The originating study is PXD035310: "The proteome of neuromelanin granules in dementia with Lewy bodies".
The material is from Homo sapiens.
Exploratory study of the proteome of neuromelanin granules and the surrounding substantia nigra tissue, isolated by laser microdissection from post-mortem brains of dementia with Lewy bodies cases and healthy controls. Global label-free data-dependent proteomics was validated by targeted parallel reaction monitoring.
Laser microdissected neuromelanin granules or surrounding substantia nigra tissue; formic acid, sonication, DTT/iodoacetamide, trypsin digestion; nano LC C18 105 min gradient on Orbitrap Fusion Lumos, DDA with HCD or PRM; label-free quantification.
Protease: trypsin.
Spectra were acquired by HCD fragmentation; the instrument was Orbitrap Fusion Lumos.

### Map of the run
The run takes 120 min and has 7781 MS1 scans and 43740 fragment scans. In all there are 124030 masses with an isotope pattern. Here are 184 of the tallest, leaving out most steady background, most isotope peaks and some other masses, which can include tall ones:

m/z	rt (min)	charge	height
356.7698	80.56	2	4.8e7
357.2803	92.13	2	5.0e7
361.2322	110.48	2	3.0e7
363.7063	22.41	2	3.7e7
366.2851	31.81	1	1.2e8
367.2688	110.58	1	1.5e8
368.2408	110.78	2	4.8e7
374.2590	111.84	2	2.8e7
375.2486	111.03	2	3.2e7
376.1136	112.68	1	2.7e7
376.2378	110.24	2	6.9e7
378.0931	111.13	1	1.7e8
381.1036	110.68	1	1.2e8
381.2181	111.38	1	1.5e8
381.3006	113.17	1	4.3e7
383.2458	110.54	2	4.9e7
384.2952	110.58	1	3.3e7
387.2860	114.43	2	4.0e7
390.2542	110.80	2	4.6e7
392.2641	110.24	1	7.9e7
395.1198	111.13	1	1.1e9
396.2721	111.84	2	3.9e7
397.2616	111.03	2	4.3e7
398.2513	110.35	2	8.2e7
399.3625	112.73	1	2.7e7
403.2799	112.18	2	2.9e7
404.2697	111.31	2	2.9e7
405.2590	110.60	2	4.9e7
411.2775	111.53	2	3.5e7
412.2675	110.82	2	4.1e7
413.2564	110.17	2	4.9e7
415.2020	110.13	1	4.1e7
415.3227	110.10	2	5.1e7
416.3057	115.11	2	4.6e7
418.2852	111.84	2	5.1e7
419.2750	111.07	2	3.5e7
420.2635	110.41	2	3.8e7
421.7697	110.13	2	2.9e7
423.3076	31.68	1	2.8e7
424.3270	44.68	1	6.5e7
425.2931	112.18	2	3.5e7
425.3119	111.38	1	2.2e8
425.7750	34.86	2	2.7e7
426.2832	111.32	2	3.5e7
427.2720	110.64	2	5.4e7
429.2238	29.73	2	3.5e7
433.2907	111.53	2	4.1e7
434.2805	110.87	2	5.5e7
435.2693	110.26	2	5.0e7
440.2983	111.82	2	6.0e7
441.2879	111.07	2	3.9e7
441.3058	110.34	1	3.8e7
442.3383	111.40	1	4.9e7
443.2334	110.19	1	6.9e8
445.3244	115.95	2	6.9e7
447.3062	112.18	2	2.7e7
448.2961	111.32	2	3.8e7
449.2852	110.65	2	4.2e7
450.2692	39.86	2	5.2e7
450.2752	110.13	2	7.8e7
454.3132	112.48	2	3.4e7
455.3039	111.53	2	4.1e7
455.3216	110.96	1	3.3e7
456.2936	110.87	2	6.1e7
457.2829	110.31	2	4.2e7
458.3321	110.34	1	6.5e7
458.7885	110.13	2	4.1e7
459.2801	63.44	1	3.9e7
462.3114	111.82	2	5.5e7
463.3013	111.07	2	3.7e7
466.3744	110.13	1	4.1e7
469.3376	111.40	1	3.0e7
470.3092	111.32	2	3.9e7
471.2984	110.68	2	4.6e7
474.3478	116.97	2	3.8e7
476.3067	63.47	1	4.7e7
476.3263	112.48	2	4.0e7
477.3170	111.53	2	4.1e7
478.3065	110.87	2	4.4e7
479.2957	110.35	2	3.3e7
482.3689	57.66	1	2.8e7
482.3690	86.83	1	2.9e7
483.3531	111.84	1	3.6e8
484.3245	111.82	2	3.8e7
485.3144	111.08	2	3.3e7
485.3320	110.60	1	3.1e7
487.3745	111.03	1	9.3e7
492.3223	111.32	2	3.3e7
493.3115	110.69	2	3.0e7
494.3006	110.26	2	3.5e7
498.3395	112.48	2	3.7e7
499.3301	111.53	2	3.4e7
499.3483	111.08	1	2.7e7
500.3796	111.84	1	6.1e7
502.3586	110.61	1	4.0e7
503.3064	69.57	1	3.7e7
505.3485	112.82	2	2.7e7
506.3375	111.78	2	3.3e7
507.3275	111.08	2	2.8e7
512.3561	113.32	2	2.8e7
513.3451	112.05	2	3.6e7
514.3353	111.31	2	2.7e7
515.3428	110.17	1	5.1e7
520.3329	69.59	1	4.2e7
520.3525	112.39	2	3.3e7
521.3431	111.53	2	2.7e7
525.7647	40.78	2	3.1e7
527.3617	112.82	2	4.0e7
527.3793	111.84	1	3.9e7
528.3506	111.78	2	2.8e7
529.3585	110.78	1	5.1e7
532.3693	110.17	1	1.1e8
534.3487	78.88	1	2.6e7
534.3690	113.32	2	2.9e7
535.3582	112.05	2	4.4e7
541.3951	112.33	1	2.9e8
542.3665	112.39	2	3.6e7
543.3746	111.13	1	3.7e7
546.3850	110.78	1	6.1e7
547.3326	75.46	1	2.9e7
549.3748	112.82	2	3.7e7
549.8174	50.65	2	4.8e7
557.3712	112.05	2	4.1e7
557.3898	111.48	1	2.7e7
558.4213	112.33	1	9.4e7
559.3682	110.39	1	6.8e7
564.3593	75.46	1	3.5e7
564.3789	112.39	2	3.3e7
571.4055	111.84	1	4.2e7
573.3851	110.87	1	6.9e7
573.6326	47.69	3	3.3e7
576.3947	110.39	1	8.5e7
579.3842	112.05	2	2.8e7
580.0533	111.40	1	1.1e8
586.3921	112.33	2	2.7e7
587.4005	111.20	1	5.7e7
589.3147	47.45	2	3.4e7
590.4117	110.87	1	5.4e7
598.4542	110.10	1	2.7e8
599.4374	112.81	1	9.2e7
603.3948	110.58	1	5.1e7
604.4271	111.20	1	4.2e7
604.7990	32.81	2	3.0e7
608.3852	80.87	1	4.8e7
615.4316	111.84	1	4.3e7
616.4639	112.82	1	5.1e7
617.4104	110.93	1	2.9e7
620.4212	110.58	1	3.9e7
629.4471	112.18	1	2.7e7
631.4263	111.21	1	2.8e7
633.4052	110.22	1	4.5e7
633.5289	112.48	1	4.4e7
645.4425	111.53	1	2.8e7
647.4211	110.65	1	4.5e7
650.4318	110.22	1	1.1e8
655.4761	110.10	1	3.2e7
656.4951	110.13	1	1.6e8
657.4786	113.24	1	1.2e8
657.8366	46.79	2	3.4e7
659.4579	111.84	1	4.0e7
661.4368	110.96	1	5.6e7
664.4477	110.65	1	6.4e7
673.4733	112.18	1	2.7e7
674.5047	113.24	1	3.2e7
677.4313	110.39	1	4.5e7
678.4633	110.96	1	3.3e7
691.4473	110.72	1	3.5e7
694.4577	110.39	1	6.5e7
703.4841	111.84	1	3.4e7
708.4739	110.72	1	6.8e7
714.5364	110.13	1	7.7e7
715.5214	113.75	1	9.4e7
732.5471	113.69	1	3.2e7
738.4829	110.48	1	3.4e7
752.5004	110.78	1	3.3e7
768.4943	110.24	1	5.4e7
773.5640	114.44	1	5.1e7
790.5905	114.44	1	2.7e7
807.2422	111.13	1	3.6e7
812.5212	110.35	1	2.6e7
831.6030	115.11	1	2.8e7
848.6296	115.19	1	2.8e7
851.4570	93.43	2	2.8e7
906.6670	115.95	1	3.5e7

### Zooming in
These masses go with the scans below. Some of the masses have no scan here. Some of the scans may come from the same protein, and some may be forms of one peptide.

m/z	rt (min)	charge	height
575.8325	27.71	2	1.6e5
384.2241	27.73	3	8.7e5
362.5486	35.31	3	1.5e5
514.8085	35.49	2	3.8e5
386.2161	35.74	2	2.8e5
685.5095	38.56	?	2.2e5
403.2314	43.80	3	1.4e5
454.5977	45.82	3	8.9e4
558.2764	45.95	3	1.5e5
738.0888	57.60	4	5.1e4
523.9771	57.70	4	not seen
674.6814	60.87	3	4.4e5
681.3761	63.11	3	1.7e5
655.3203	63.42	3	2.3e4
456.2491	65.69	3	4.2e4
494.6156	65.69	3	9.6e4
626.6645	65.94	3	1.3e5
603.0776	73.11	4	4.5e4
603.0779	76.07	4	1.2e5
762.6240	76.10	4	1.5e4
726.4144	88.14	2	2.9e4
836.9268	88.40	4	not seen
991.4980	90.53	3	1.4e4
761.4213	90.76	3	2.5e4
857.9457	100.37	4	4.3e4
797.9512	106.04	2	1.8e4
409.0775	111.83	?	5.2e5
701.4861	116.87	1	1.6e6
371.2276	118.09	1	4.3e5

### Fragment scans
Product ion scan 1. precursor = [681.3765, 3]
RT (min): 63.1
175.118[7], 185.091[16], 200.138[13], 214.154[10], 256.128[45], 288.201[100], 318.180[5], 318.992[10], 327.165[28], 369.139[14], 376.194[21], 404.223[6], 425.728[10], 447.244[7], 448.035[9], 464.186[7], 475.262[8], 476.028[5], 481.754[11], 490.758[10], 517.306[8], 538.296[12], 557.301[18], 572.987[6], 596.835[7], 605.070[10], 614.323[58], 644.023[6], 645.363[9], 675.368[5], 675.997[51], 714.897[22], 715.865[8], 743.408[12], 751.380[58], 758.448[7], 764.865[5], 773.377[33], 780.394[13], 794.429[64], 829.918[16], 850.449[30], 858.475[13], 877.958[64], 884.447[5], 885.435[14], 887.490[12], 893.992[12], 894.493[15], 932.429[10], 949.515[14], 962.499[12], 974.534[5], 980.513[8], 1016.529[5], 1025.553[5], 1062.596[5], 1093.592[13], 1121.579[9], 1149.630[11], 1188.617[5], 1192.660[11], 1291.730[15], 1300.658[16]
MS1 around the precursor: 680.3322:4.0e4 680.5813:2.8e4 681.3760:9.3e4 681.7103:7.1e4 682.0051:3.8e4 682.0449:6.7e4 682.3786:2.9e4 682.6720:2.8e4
Leading candidate: (+42.01)-AAAAKPNNLSLVVHGPGDLR (99%)
Fragment matches: 175.118 -> y1; 185.091 -> b2; 200.138 -> int AK; 256.128 -> b3; 288.201 -> y2; 327.165 -> b4; 376.194 -> y7++; 425.728 -> y8++; 447.244 -> b9++; 475.262 -> y9++; 481.754 -> b10-H2O++; 490.758 -> b10++; 538.296 -> b11-H2O++; 557.301 -> y5; 596.835 -> b12++; 614.323 -> y6; 675.368 -> parent-H2O+++; 714.897 -> b14++; 743.408 -> b15++; 751.380 -> y7; 780.394 -> b8; 794.429 -> y15++; 850.449 -> y8; 858.475 -> y16++; 877.958 -> b18++; 893.992 -> y17++; 894.493 -> y17++ M+1; 949.515 -> y9; 962.499 -> b10-H2O; 980.513 -> b10; 1062.596 -> y10; 1093.592 -> b11; 1149.630 -> y11; 1192.660 -> b12; 1291.730 -> b13

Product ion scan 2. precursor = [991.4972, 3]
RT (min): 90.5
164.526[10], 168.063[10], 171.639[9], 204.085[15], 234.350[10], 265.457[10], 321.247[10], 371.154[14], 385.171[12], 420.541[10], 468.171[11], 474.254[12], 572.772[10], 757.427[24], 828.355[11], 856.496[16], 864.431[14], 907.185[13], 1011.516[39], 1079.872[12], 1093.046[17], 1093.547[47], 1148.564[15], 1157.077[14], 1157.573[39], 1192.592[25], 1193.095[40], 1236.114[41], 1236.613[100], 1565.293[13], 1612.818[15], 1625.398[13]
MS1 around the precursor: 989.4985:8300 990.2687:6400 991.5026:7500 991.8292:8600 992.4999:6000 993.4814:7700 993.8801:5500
Leading candidate: VSDSISAQYPVVDH(+57.02)EFDAVVVGAGGAGLR (20%) or VSDSISAQYPVVDHEFD(+57.02)AVVVGAGGAGLR (5%) or VSDSISAQYPVVDHE(+57.02)FDAVVVGAGGAGLR (5%) or VSDSISAQYPVVD(+57.02)HEFDAVVVGAGGAGLR (5%)
Fragment matches (first sequence): 371.154 -> b4-H2O; 757.427 -> y9; 856.496 -> y10; 1011.516 -> y20++; 1093.046 -> y21++; 1148.564 -> y22-NH3++; 1157.077 -> y22++; 1192.592 -> y23++; 1193.095 -> y23++ M+1; 1236.114 -> y24++; 1236.613 -> y24++ M+1

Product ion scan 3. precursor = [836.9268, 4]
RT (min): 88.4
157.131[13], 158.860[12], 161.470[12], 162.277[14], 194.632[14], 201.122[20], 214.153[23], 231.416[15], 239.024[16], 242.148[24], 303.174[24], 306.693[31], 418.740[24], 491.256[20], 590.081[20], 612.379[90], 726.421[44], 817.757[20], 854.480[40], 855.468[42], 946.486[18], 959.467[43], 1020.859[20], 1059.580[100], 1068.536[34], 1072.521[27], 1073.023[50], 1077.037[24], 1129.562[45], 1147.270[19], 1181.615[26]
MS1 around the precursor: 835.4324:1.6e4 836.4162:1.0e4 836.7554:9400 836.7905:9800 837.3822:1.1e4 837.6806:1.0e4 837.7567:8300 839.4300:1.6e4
Leading candidate: unknown

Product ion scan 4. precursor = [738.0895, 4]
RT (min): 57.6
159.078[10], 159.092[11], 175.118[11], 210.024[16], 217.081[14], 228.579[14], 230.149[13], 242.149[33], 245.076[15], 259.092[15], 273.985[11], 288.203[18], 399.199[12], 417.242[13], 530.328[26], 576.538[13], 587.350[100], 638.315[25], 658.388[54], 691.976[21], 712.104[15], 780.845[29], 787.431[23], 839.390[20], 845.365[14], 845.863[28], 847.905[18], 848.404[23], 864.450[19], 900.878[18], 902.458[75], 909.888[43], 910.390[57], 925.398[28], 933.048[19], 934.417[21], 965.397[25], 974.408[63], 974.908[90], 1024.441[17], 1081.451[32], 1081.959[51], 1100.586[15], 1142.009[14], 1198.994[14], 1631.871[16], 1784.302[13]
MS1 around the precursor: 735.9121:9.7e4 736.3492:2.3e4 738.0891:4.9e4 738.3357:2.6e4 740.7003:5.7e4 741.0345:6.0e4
Leading candidate: VRLEC(+57.02)KEEEEEEEEEVDEAGLELR selected as M+1 (99%)
Fragment matches: 175.118 -> y1; 217.081 -> int DE-CO; 242.149 -> int AGL; 245.076 -> int DE; 259.092 -> int EE; 288.203 -> y2; 417.242 -> y3; 530.328 -> y4; 587.350 -> y5; 658.388 -> y6; 780.845 -> b12++; 787.431 -> y7; 845.365 -> b13++; 845.863 -> b13++ M+1; 900.878 -> b14-H2O++; 902.458 -> y8; 909.888 -> b14++; 910.390 -> b14++ M+1; 925.398 -> b23+++; 965.397 -> b15-H2O++; 974.408 -> b15++; 974.908 -> b15++ M+1; 1081.451 -> b17++; 1081.959 -> y18++

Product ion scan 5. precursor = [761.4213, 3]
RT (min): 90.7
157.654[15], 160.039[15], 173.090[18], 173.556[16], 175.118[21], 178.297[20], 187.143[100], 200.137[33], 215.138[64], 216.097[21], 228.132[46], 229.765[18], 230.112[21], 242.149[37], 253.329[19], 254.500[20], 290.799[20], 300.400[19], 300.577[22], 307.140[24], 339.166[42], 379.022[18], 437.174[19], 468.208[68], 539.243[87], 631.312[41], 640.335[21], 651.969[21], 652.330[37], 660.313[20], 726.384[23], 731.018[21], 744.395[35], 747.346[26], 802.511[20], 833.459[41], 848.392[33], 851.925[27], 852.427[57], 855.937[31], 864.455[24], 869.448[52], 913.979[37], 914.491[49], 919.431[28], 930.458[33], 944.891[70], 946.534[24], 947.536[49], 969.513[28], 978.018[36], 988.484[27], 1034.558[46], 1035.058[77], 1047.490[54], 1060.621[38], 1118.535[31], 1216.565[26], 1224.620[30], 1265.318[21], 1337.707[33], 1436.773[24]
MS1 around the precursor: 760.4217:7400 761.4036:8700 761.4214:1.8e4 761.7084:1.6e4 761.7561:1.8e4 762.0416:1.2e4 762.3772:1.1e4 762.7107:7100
Leading candidate: TILQVQYVLQNLTQEHVQK (99%)
Fragment matches: 187.143 -> a2; 215.138 -> b2; 640.335 -> y5; 852.427 -> y7-NH3; 855.937 -> y14-NH3++; 864.455 -> y14++; 869.448 -> y7; 913.979 -> y15++; 969.513 -> y16-NH3++; 978.018 -> y16++; 1034.558 -> y17++; 1035.058 -> y17++ M+1; 1224.620 -> y10; 1337.707 -> y11; 1436.773 -> y12

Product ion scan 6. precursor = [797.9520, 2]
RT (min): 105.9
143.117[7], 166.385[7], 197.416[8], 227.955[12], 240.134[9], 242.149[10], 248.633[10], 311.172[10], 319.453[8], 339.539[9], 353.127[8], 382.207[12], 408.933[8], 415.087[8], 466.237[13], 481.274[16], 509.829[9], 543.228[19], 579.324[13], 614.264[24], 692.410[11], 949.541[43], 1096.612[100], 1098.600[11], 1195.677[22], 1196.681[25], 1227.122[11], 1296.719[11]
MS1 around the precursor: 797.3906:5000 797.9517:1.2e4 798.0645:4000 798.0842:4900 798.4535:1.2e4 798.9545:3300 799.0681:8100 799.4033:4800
Leading candidate: AGIGTVFGSLIIGYAR (99%)
Fragment matches: 242.149 -> b3; 382.207 -> b5-H2O; 466.237 -> y4; 481.274 -> b6-H2O; 579.324 -> y5; 692.410 -> y6; 949.541 -> y9; 1096.612 -> y10; 1195.677 -> y11; 1196.681 -> y11 M+1; 1296.719 -> y12

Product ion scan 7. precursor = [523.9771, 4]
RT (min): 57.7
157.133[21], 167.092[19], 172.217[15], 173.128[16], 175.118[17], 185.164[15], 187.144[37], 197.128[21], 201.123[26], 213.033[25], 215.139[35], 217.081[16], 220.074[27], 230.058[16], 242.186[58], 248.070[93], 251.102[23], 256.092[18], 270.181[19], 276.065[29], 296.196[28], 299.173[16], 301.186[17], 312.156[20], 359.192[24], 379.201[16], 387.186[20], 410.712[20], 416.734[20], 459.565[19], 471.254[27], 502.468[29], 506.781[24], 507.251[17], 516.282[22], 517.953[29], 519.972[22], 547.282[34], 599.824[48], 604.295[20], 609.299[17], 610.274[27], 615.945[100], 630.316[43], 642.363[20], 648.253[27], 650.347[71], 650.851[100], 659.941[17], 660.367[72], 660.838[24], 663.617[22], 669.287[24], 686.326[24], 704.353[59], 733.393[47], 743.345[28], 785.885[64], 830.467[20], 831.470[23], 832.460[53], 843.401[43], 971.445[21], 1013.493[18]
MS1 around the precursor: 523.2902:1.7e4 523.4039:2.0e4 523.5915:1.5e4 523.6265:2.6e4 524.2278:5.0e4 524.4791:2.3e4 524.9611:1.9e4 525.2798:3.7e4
Leading candidate: SC(+57.02)C(+57.02)DYSLH(+57.02)VDISEWHK (50%) or SC(+57.02)C(+57.02)DYSLHVDISEWH(+57.02)K (15%)
Fragment matches (first sequence): 220.074 -> a2; 230.058 -> b2-H2O; 248.070 -> b2; 507.251 -> y8++; 604.295 -> y9++; 615.945 -> y14+++; 660.838 -> y10++; 669.287 -> y15+++; 686.326 -> y5; 704.353 -> y11++; 785.885 -> y12++; 843.401 -> y13++; 1013.493 -> y8

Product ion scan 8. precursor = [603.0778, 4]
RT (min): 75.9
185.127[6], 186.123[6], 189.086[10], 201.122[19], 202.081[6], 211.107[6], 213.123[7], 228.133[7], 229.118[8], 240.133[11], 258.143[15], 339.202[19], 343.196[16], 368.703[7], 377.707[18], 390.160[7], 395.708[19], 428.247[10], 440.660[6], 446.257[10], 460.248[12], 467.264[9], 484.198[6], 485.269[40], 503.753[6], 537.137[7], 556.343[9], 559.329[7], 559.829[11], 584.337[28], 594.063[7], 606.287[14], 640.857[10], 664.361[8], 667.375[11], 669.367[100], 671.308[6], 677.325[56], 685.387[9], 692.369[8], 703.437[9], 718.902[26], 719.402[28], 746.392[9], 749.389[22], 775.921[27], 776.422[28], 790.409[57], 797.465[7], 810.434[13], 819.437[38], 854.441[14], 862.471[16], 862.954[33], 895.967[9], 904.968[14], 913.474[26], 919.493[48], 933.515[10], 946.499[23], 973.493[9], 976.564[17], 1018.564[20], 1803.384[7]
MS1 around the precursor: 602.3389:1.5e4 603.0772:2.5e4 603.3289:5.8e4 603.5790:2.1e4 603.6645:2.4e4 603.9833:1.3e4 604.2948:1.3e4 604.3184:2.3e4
Leading candidate: (+57.02)-ISVAGVTSSNVGYLAHAIHQVTK (65%)
Fragment matches: 185.127 -> int LA; 189.086 -> int TS; 201.122 -> int VT; 202.081 -> int SN; 228.133 -> int QV; 240.133 -> b2-H2O; 258.143 -> b2; 339.202 -> b3-H2O; 390.160 -> int TSSN; 428.247 -> b4; 467.264 -> y8++; 485.269 -> b5; 556.343 -> a6; 559.329 -> y10++; 584.337 -> b6; 640.857 -> y11++; 667.375 -> b7-H2O; 669.367 -> y12++; 685.387 -> b7; 718.902 -> y13++; 719.402 -> y13++ M+1; 775.921 -> y14++; 776.422 -> y14++ M+1; 810.434 -> y15-H2O++; 819.437 -> y15++; 854.441 -> y16-NH3++; 862.954 -> y16++; 904.968 -> y17-NH3++; 913.474 -> y17++; 933.515 -> y8; 973.493 -> b10

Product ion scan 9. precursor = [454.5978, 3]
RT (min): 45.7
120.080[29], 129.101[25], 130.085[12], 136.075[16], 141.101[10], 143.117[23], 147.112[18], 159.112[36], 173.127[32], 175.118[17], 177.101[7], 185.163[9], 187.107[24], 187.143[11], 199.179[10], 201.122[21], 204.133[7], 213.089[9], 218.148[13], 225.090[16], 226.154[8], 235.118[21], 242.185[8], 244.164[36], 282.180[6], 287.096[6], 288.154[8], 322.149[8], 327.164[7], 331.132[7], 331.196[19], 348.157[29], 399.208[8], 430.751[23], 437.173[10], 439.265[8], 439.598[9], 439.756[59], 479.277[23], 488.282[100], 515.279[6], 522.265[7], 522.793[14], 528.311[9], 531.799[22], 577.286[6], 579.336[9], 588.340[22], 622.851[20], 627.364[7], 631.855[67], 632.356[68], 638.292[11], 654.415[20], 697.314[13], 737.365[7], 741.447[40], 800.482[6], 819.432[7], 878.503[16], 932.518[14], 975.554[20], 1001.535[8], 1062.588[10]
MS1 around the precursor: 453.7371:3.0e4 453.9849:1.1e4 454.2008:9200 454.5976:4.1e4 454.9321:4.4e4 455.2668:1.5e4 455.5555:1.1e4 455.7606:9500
Leading candidate: VSLSPHSPLLSPK (99%)
Fragment matches: 129.101 -> y1-H2O; 130.085 -> y1-NH3; 147.112 -> y1; 159.112 -> a2; 173.127 -> int SL-CO; 187.107 -> b2; 201.122 -> int SL; 226.154 -> y2-H2O; 235.118 -> int PH; 244.164 -> y2; 282.180 -> b3-H2O; 288.154 -> int SLS; 322.149 -> int SPH; 331.196 -> y3; 430.751 -> y8-H2O++; 439.756 -> y8++; 479.277 -> y9-H2O++; 488.282 -> y9++; 522.793 -> y10-H2O++; 531.799 -> y10++; 579.336 -> y11-H2O++; 588.340 -> y11++; 622.851 -> y12-H2O++; 631.855 -> y12++; 632.356 -> y12++ M+1; 654.415 -> y6; 741.447 -> y7; 878.503 -> y8; 975.554 -> y9; 1062.588 -> y10

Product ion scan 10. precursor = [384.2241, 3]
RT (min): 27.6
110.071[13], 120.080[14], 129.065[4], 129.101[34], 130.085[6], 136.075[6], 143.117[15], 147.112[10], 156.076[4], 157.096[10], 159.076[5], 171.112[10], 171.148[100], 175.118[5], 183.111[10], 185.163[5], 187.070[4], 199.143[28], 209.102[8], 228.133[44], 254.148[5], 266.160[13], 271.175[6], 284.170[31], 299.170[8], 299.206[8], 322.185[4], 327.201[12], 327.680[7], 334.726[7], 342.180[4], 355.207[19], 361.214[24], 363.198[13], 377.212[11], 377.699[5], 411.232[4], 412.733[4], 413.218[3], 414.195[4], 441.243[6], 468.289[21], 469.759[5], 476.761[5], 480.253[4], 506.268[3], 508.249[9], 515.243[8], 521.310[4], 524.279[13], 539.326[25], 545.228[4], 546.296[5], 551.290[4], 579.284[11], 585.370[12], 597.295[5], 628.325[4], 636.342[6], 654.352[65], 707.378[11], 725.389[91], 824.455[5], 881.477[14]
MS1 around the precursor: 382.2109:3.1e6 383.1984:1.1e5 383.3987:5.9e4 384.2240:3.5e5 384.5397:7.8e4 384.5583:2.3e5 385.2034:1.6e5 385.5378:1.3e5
Leading candidate: ALGSLPSGLAHK (90%)
Fragment matches: 110.071 -> H immonium; 129.101 -> y1-H2O; 130.085 -> y1-NH3; 147.112 -> y1; 266.160 -> y2-H2O; 284.170 -> y2; 355.207 -> y3; 468.289 -> y4; 521.310 -> b6-H2O

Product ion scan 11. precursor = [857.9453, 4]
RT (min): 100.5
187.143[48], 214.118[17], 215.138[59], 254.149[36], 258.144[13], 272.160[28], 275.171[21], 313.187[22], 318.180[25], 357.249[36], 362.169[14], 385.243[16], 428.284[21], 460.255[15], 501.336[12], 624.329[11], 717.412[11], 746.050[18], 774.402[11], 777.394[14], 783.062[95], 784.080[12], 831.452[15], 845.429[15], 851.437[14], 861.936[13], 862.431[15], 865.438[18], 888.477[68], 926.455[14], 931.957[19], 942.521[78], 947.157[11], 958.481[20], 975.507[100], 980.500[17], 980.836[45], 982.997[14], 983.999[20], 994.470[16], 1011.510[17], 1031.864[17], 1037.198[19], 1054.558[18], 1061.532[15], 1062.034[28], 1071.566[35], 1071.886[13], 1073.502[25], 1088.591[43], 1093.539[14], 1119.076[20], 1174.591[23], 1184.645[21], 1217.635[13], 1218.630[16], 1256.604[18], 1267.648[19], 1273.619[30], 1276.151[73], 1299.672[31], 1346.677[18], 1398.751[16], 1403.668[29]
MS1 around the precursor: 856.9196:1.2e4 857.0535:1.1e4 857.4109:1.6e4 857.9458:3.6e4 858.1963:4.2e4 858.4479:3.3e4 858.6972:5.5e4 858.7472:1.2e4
Leading candidate: unidentified

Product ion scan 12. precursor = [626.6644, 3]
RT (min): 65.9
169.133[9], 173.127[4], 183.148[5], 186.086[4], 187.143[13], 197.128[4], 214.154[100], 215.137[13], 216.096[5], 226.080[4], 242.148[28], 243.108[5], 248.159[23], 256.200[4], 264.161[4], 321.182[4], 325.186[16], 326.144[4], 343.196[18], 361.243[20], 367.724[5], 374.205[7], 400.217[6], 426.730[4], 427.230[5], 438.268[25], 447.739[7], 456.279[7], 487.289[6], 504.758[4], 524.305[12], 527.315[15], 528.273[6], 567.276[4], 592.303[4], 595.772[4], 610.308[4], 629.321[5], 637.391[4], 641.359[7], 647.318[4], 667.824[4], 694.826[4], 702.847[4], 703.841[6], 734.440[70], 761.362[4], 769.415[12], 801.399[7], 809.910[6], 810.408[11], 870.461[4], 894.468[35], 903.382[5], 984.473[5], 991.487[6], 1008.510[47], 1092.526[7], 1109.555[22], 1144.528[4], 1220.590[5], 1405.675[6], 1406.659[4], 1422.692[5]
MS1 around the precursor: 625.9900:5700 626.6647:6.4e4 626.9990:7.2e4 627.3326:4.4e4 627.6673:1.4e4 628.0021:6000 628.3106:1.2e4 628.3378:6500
Leading candidate: (+57.02)-AITIANQTNC(+57.02)PLYITK (70%)
Fragment matches: 186.086 -> int AN; 187.143 -> int IT-CO; 197.128 -> int IT-H2O; 214.154 -> a2; 215.137 -> int IT; 216.096 -> int TN; 242.148 -> b2; 243.108 -> int NQ; 248.159 -> y2; 325.186 -> b3-H2O; 343.196 -> b3; 361.243 -> y3; 367.724 -> y6++; 374.205 -> int PLY; 400.217 -> int TIAN; 427.230 -> int IANQ; 438.268 -> b4-H2O; 447.739 -> y7++; 456.279 -> b4; 487.289 -> int PLYI; 504.758 -> y8++; 524.305 -> y4; 527.315 -> b5; 610.308 -> y10-H2O++; 637.391 -> y5; 641.359 -> b6; 667.824 -> y11-NH3++; 702.847 -> y12-H2O++; 734.440 -> y6; 769.415 -> b7; 809.910 -> y14-H2O++; 810.408 -> y14-NH3++; 870.461 -> b8; 894.468 -> y7; 991.487 -> y8-NH3; 1008.510 -> y8; 1092.526 -> y9-NH3; 1109.555 -> y9; 1144.528 -> b10; 1220.590 -> y10-NH3; 1405.675 -> y12-NH3; 1422.692 -> y12

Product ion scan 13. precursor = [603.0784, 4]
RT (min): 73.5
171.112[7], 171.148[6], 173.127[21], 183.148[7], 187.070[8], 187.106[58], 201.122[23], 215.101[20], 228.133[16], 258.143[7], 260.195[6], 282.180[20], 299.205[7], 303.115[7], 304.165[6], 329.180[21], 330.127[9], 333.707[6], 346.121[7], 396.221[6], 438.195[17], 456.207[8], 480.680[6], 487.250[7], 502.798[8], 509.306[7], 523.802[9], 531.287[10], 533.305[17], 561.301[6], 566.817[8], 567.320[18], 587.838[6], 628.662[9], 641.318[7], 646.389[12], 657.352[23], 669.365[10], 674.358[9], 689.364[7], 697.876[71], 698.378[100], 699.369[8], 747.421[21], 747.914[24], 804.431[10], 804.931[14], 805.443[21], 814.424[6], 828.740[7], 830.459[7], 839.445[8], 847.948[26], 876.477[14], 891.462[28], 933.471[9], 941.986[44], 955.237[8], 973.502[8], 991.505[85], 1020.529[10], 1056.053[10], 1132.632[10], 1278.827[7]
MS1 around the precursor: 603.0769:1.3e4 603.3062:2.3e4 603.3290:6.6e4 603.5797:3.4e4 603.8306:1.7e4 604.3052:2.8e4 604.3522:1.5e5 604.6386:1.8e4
Leading candidate: ISVAGVTSSNVGYLAHAIH(+57.02)QVTK (55%) or ISVAGVTSSNVGYLAH(+57.02)AIHQVTK (15%)
Fragment matches (first sequence): 173.127 -> a2; 201.122 -> b2; 228.133 -> int VAG; 258.143 -> int SVA; 282.180 -> b3-H2O; 329.180 -> int QVT; 509.306 -> b6-H2O; 587.838 -> y10++; 669.365 -> y5; 689.364 -> y12-NH3++; 697.876 -> y12++; 698.378 -> y12++ M+1; 804.431 -> y14++; 804.931 -> y14++ M+1; 814.424 -> b17++; 847.948 -> y15++; 891.462 -> y16++; 933.471 -> y17-NH3++; 941.986 -> y17++

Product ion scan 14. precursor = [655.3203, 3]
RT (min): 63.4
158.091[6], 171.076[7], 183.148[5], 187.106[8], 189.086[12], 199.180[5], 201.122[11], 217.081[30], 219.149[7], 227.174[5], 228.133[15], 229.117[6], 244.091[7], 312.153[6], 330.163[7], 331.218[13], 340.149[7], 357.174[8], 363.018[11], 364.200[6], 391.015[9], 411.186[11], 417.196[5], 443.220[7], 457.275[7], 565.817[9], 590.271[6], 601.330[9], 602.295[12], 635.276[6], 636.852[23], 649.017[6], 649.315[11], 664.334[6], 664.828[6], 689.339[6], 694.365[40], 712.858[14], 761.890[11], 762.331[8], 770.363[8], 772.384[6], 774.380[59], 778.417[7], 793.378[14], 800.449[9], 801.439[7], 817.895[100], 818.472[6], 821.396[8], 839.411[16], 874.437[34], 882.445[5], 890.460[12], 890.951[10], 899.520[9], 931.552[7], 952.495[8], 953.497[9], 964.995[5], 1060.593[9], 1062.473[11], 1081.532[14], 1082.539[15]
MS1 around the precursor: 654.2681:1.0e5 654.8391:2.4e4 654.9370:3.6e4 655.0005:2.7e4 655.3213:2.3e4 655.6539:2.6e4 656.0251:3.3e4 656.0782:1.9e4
Leading candidate: TDLSC(+57.02)DAAAATTILGGDRR (90%)
Fragment matches: 158.091 -> y1-NH3; 189.086 -> a2; 199.180 -> int IL-CO; 201.122 -> int LS; 217.081 -> b2; 227.174 -> int IL; 228.133 -> int LGG; 229.117 -> int DL; 312.153 -> b3-H2O; 330.163 -> b3; 331.218 -> y2; 417.196 -> b4; 565.817 -> y11++; 601.330 -> y12++; 636.852 -> y13++; 649.315 -> parent-H2O+++; 694.365 -> y14++; 774.380 -> y15++; 817.895 -> y16++; 874.437 -> y17++

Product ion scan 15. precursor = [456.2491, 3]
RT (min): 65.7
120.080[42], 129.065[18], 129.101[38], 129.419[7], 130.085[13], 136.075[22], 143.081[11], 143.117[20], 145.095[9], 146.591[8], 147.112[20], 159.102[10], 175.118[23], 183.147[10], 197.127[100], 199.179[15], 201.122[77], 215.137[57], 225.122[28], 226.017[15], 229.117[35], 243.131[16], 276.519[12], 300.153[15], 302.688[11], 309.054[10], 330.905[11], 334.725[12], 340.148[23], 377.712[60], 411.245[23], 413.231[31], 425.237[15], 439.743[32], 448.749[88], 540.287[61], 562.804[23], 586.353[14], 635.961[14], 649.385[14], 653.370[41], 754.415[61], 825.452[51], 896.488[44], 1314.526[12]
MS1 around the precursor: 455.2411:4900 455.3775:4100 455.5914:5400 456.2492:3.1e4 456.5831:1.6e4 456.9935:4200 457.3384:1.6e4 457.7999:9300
Leading candidate: EIDIAATLEHVR (99%)
Fragment matches: 143.081 -> int AA; 175.118 -> y1; 201.122 -> int ID-CO; 215.137 -> a2; 225.122 -> b2-H2O; 229.117 -> int ID; 243.131 -> b2; 300.153 -> int DIA; 340.148 -> b3-H2O; 377.712 -> y6++; 411.245 -> y3; 413.231 -> y7++; 439.743 -> y8-H2O++; 448.749 -> y8++; 540.287 -> y4; 562.804 -> y10++; 653.370 -> y5; 754.415 -> y6; 825.452 -> y7; 896.488 -> y8

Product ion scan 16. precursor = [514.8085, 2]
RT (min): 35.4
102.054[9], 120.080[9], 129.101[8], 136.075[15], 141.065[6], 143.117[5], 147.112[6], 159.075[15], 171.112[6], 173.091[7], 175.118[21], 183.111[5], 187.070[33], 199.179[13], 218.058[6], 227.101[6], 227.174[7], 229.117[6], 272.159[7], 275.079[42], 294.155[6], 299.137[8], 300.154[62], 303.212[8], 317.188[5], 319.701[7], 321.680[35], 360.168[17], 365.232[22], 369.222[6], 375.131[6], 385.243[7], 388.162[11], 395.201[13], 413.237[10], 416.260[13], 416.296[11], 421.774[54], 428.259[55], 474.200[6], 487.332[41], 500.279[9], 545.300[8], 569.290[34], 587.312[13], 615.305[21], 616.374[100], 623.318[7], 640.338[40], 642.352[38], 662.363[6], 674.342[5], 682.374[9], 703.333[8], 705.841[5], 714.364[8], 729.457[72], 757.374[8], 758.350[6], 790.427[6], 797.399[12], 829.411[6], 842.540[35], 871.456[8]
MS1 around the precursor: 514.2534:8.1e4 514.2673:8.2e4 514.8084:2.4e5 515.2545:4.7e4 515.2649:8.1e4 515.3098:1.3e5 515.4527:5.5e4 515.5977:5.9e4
Leading candidate: GELLEAIKR (99%)
Fragment matches: 102.054 -> E immonium; 159.075 -> a2; 175.118 -> y1; 187.070 -> b2; 199.179 -> int LL-CO; 227.174 -> int LL; 272.159 -> a3; 300.154 -> b3; 303.212 -> y2; 365.232 -> y6++; 385.243 -> a4; 413.237 -> b4; 416.296 -> y3; 421.774 -> y7++; 487.332 -> y4; 616.374 -> y5; 729.457 -> y6; 842.540 -> y7

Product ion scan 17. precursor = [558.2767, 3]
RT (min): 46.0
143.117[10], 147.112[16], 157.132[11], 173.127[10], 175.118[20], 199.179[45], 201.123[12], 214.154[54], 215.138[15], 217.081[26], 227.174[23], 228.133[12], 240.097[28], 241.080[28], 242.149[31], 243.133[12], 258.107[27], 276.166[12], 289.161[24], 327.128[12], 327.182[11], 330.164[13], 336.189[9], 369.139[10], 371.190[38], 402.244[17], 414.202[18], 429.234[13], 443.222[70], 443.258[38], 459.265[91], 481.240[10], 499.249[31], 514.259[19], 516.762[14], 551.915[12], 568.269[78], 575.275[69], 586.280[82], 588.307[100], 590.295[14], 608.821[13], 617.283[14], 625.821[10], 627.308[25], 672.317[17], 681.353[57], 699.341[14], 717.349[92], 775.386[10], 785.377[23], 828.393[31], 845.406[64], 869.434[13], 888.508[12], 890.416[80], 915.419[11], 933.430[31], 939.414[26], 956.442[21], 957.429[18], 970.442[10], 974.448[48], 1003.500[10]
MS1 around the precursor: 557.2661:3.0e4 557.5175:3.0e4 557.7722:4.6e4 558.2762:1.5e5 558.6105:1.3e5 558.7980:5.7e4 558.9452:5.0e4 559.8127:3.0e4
Leading candidate: (+57.02)-AIEQSIEQEEGLNR (70%)
Fragment matches: 173.127 -> int SI-CO; 175.118 -> y1; 201.123 -> int SI; 214.154 -> a2; 215.138 -> int IE-CO; 228.133 -> int LN; 240.097 -> int EQ-H2O; 242.149 -> b2; 243.133 -> int IE; 258.107 -> int EQ; 289.161 -> y2; 330.164 -> int SIE; 371.190 -> b3; 402.244 -> y3; 414.202 -> y7-H2O++; 459.265 -> y4; 481.240 -> b4-H2O; 499.249 -> b4; 568.269 -> b5-H2O; 586.280 -> b5; 588.307 -> y5; 681.353 -> b6-H2O; 699.341 -> y6-H2O; 717.349 -> y6; 845.406 -> y7; 956.442 -> y8-H2O; 957.429 -> y8-NH3; 974.448 -> y8

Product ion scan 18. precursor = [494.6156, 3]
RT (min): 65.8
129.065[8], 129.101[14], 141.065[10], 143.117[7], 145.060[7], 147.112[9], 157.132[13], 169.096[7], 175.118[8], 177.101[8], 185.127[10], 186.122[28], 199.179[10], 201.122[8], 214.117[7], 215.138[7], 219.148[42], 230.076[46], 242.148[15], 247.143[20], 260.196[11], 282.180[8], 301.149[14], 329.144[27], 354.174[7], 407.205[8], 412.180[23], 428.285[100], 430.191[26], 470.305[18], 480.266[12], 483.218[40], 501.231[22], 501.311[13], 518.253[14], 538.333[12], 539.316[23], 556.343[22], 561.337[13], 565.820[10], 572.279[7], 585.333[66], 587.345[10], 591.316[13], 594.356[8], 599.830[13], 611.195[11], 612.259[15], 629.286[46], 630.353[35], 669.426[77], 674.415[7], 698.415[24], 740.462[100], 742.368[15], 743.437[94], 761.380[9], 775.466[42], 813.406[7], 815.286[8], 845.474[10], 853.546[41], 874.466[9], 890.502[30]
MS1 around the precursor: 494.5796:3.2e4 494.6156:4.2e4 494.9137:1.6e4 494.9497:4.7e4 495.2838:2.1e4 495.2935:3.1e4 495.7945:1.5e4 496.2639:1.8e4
Leading candidate: (+57.02)-GDVTAQIALQPALK (65%) or GD(+57.02)VTAQIALQPALK (5%)
Fragment matches (first sequence): 129.101 -> y1-H2O; 147.112 -> y1; 157.132 -> int IA-CO; 169.096 -> int PA; 185.127 -> int IA; 201.122 -> int VT; 230.076 -> b2; 242.148 -> int QI; 260.196 -> y2; 282.180 -> int PAL; 301.149 -> a3; 329.144 -> b3; 412.180 -> b4-H2O; 428.285 -> y4; 430.191 -> b4; 483.218 -> b5-H2O; 501.231 -> b5; 539.316 -> y5-NH3; 556.343 -> y5; 612.259 -> b6-NH3; 629.286 -> b6; 669.426 -> y6; 740.462 -> y7; 742.368 -> b7; 813.406 -> b8; 853.546 -> y8

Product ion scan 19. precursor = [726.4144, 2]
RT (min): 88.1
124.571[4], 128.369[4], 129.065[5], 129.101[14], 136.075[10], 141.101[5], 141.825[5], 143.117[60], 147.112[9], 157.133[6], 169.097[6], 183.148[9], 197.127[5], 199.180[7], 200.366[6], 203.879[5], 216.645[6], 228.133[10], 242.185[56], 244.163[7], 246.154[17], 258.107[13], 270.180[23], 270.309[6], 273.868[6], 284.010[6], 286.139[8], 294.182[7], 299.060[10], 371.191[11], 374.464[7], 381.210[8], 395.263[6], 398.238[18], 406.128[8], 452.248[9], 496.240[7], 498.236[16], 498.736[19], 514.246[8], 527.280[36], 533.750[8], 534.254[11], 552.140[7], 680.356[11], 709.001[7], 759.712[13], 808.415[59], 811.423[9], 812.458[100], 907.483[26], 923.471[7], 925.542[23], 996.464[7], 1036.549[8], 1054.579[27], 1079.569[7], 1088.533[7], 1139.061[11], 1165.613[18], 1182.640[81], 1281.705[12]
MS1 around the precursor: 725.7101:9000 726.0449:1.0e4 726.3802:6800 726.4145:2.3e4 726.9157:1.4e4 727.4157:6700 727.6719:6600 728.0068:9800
Leading candidate: (+57.02)-IVQELPQLLDAR (80%)
Fragment matches: 143.117 -> a1; 228.133 -> int VQ; 242.185 -> a2; 246.154 -> y2; 258.107 -> int QE; 270.180 -> b2; 371.191 -> int QEL; 381.210 -> b3-NH3; 398.238 -> b3; 527.280 -> b4; 812.458 -> y7; 925.542 -> y8; 1054.579 -> y9; 1165.613 -> y10-NH3; 1182.640 -> y10; 1281.705 -> y11

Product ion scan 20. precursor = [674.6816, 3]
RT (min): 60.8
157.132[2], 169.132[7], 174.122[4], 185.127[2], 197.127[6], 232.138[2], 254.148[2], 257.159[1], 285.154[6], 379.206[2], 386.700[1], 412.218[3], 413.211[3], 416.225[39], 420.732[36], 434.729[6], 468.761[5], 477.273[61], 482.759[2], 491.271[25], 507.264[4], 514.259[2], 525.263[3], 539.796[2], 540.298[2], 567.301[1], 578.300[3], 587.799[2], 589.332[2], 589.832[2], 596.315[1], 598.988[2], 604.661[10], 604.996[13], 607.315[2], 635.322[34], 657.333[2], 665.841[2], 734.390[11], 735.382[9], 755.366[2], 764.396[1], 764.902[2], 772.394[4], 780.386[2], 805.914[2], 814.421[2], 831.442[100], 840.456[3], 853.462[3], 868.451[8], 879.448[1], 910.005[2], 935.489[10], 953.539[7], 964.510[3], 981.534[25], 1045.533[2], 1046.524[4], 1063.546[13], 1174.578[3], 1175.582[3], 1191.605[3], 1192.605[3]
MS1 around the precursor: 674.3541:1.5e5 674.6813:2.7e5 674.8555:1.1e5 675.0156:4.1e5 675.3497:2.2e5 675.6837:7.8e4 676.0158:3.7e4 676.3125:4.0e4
Leading candidate: (+57.02)-DHLLSVSLSGYINYLDR (15%) or DHLLSVSLSGYINYLD(+57.02)R (5%) or GMQIRYNVSQLEEWLR (5%) or DH(+57.02)LLSVSLSGYINYLDR (5%)
Fragment matches (first sequence): 507.264 -> y8++; 607.315 -> y10++; 735.382 -> y13-NH3++

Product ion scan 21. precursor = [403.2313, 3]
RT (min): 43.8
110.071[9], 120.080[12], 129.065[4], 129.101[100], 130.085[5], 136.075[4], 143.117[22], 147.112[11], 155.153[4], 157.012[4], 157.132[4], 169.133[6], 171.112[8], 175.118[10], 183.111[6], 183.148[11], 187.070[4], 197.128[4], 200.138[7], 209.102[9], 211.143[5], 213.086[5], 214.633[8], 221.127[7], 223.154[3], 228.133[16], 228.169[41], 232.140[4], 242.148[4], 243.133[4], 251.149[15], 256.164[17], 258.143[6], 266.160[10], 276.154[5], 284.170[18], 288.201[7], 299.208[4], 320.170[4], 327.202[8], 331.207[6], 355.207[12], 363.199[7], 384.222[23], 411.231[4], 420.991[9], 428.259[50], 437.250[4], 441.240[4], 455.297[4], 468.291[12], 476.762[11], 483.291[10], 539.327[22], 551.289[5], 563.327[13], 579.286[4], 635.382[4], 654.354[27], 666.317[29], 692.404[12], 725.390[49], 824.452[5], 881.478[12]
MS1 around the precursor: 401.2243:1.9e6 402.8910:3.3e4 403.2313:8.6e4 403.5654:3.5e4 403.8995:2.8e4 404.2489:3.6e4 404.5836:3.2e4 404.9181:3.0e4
Leading candidate: (+57.02)-ALGSLPSGLAHK (30%)
Fragment matches: 110.071 -> H immonium; 129.065 -> b1; 129.101 -> y1-H2O; 130.085 -> y1-NH3; 147.112 -> y1; 242.148 -> b2; 266.160 -> y2-H2O; 284.170 -> y2; 355.207 -> y3; 468.291 -> y4

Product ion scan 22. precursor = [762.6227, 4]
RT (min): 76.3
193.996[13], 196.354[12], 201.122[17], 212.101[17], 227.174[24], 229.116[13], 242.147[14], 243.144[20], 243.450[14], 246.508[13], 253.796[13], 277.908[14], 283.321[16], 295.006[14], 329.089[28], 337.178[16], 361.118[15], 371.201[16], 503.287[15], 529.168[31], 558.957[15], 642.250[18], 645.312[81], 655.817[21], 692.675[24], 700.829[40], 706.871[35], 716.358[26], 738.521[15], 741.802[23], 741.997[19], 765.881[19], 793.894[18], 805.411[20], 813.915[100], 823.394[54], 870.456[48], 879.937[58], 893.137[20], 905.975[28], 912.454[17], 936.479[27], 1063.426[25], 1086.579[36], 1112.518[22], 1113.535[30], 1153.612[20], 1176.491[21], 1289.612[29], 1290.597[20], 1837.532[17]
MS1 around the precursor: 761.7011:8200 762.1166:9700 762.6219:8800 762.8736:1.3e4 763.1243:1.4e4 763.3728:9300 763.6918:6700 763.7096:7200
Leading candidate: DTGEGYQTPNIILDIQPGGNHVIEDSHK (90%)
Fragment matches: 212.101 -> int PGG; 371.201 -> y3; 645.312 -> y12++; 700.829 -> y13-NH3++; 765.881 -> y14++; 823.394 -> y15++; 879.937 -> y16++; 936.479 -> y17++; 1063.426 -> b10

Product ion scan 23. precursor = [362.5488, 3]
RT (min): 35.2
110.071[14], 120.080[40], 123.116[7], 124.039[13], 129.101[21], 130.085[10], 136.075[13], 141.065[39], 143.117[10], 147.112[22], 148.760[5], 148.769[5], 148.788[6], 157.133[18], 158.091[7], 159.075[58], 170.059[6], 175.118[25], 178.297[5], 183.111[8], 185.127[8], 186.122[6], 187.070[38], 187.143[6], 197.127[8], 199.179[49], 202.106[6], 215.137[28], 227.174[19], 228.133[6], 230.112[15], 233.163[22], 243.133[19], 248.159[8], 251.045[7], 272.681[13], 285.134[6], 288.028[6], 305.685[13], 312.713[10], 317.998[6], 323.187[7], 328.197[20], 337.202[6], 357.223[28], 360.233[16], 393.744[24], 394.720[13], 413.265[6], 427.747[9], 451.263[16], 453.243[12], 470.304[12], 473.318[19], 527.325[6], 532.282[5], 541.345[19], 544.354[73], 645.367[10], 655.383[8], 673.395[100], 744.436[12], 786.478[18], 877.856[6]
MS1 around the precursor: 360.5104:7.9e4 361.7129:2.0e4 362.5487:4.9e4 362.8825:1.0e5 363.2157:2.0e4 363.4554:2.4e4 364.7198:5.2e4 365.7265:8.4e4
Compared with scan 16, this peptide measures about 57.02 Da heavier. Shared peaks include that scan's b2 and y1. Shifted by that mass: that scan's y2 to 360.233, y3 to 473.318, y4 to 544.354, y5 to 673.395, y6 to 786.478.
Leading candidate: GELLEAIK(+57.02)R (75%)
Fragment matches: 157.133 -> int AI-CO; 158.091 -> y1-NH3; 159.075 -> a2; 175.118 -> y1; 185.127 -> int AI; 187.070 -> b2; 199.179 -> int LL-CO; 215.137 -> int EL-CO; 227.174 -> int LL; 243.133 -> int EL; 272.681 -> y4++; 328.197 -> y5-H2O++; 337.202 -> y5++; 360.233 -> y2; 393.744 -> y6++; 473.318 -> y3; 527.325 -> y4-NH3; 544.354 -> y4; 655.383 -> y5-H2O; 673.395 -> y5; 786.478 -> y6

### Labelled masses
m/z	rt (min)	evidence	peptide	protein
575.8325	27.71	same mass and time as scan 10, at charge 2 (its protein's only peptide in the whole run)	ALGSLPSGLAHK	ZNF648 (rests on one peptide)
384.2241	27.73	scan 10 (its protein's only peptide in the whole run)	ALGSLPSGLAHK	ZNF648 (rests on one peptide)
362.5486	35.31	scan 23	GELLEAIK(+57.02)R (uncertain)	SOD2, if the peptide is right
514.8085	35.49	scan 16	GELLEAIKR	SOD2
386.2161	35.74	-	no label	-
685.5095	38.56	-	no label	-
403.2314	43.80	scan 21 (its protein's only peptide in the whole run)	(+57.02)-ALGSLPSGLAHK (only a guess)	ZNF648, if the peptide is right (rests on one peptide)
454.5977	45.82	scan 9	VSLSPHSPLLSPK	NACAD
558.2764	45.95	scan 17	(+57.02)-AIEQSIEQEEGLNR (uncertain)	STX1B, if the peptide is right
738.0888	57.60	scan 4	VRLEC(+57.02)KEEEEEEEEEVDEAGLELR selected as M+1	NACAD
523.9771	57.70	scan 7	SC(+57.02)C(+57.02)DYSLH(+57.02)VDISEWHK (only a guess)	DPYSL2, if the peptide is right
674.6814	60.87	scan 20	(+57.02)-DHLLSVSLSGYINYLDR (only a guess)	WDR1, if the peptide is right
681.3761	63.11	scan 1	(+42.01)-AAAAKPNNLSLVVHGPGDLR	SORD
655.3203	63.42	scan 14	TDLSC(+57.02)DAAAATTILGGDRR	NACAD
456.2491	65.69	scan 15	EIDIAATLEHVR	PTPRN
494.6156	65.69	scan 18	(+57.02)-GDVTAQIALQPALK (uncertain)	SOD2, if the peptide is right
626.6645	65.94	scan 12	(+57.02)-AITIANQTNC(+57.02)PLYITK (uncertain)	DPYSL2, if the peptide is right
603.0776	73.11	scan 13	ISVAGVTSSNVGYLAHAIH(+57.02)QVTK (uncertain)	GOT2, if the peptide is right
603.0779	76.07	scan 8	(+57.02)-ISVAGVTSSNVGYLAHAIHQVTK (uncertain)	GOT2, if the peptide is right
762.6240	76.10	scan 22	DTGEGYQTPNIILDIQPGGNHVIEDSHK	PREPL
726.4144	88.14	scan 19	(+57.02)-IVQELPQLLDAR (uncertain)	NCEH1, if the peptide is right
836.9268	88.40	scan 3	no label	-
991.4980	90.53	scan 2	VSDSISAQYPVVDH(+57.02)EFDAVVVGAGGAGLR (only a guess)	SDHA, if the peptide is right
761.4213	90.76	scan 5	TILQVQYVLQNLTQEHVQK	CAPRIN2
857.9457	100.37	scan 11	no label	-
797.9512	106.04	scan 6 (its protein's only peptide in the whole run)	AGIGTVFGSLIIGYAR	ATP5MC1 (or a close relative) (rests on one peptide)
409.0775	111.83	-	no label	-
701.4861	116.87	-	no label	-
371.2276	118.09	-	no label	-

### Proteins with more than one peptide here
- Scans 4, 9 and 14: 3 peptides of NAC-alpha domain-containing protein 1 (NACAD, O15069). These scans cover residues 22-40, 1297-1309 and 1503-1526 of its 1562 residues.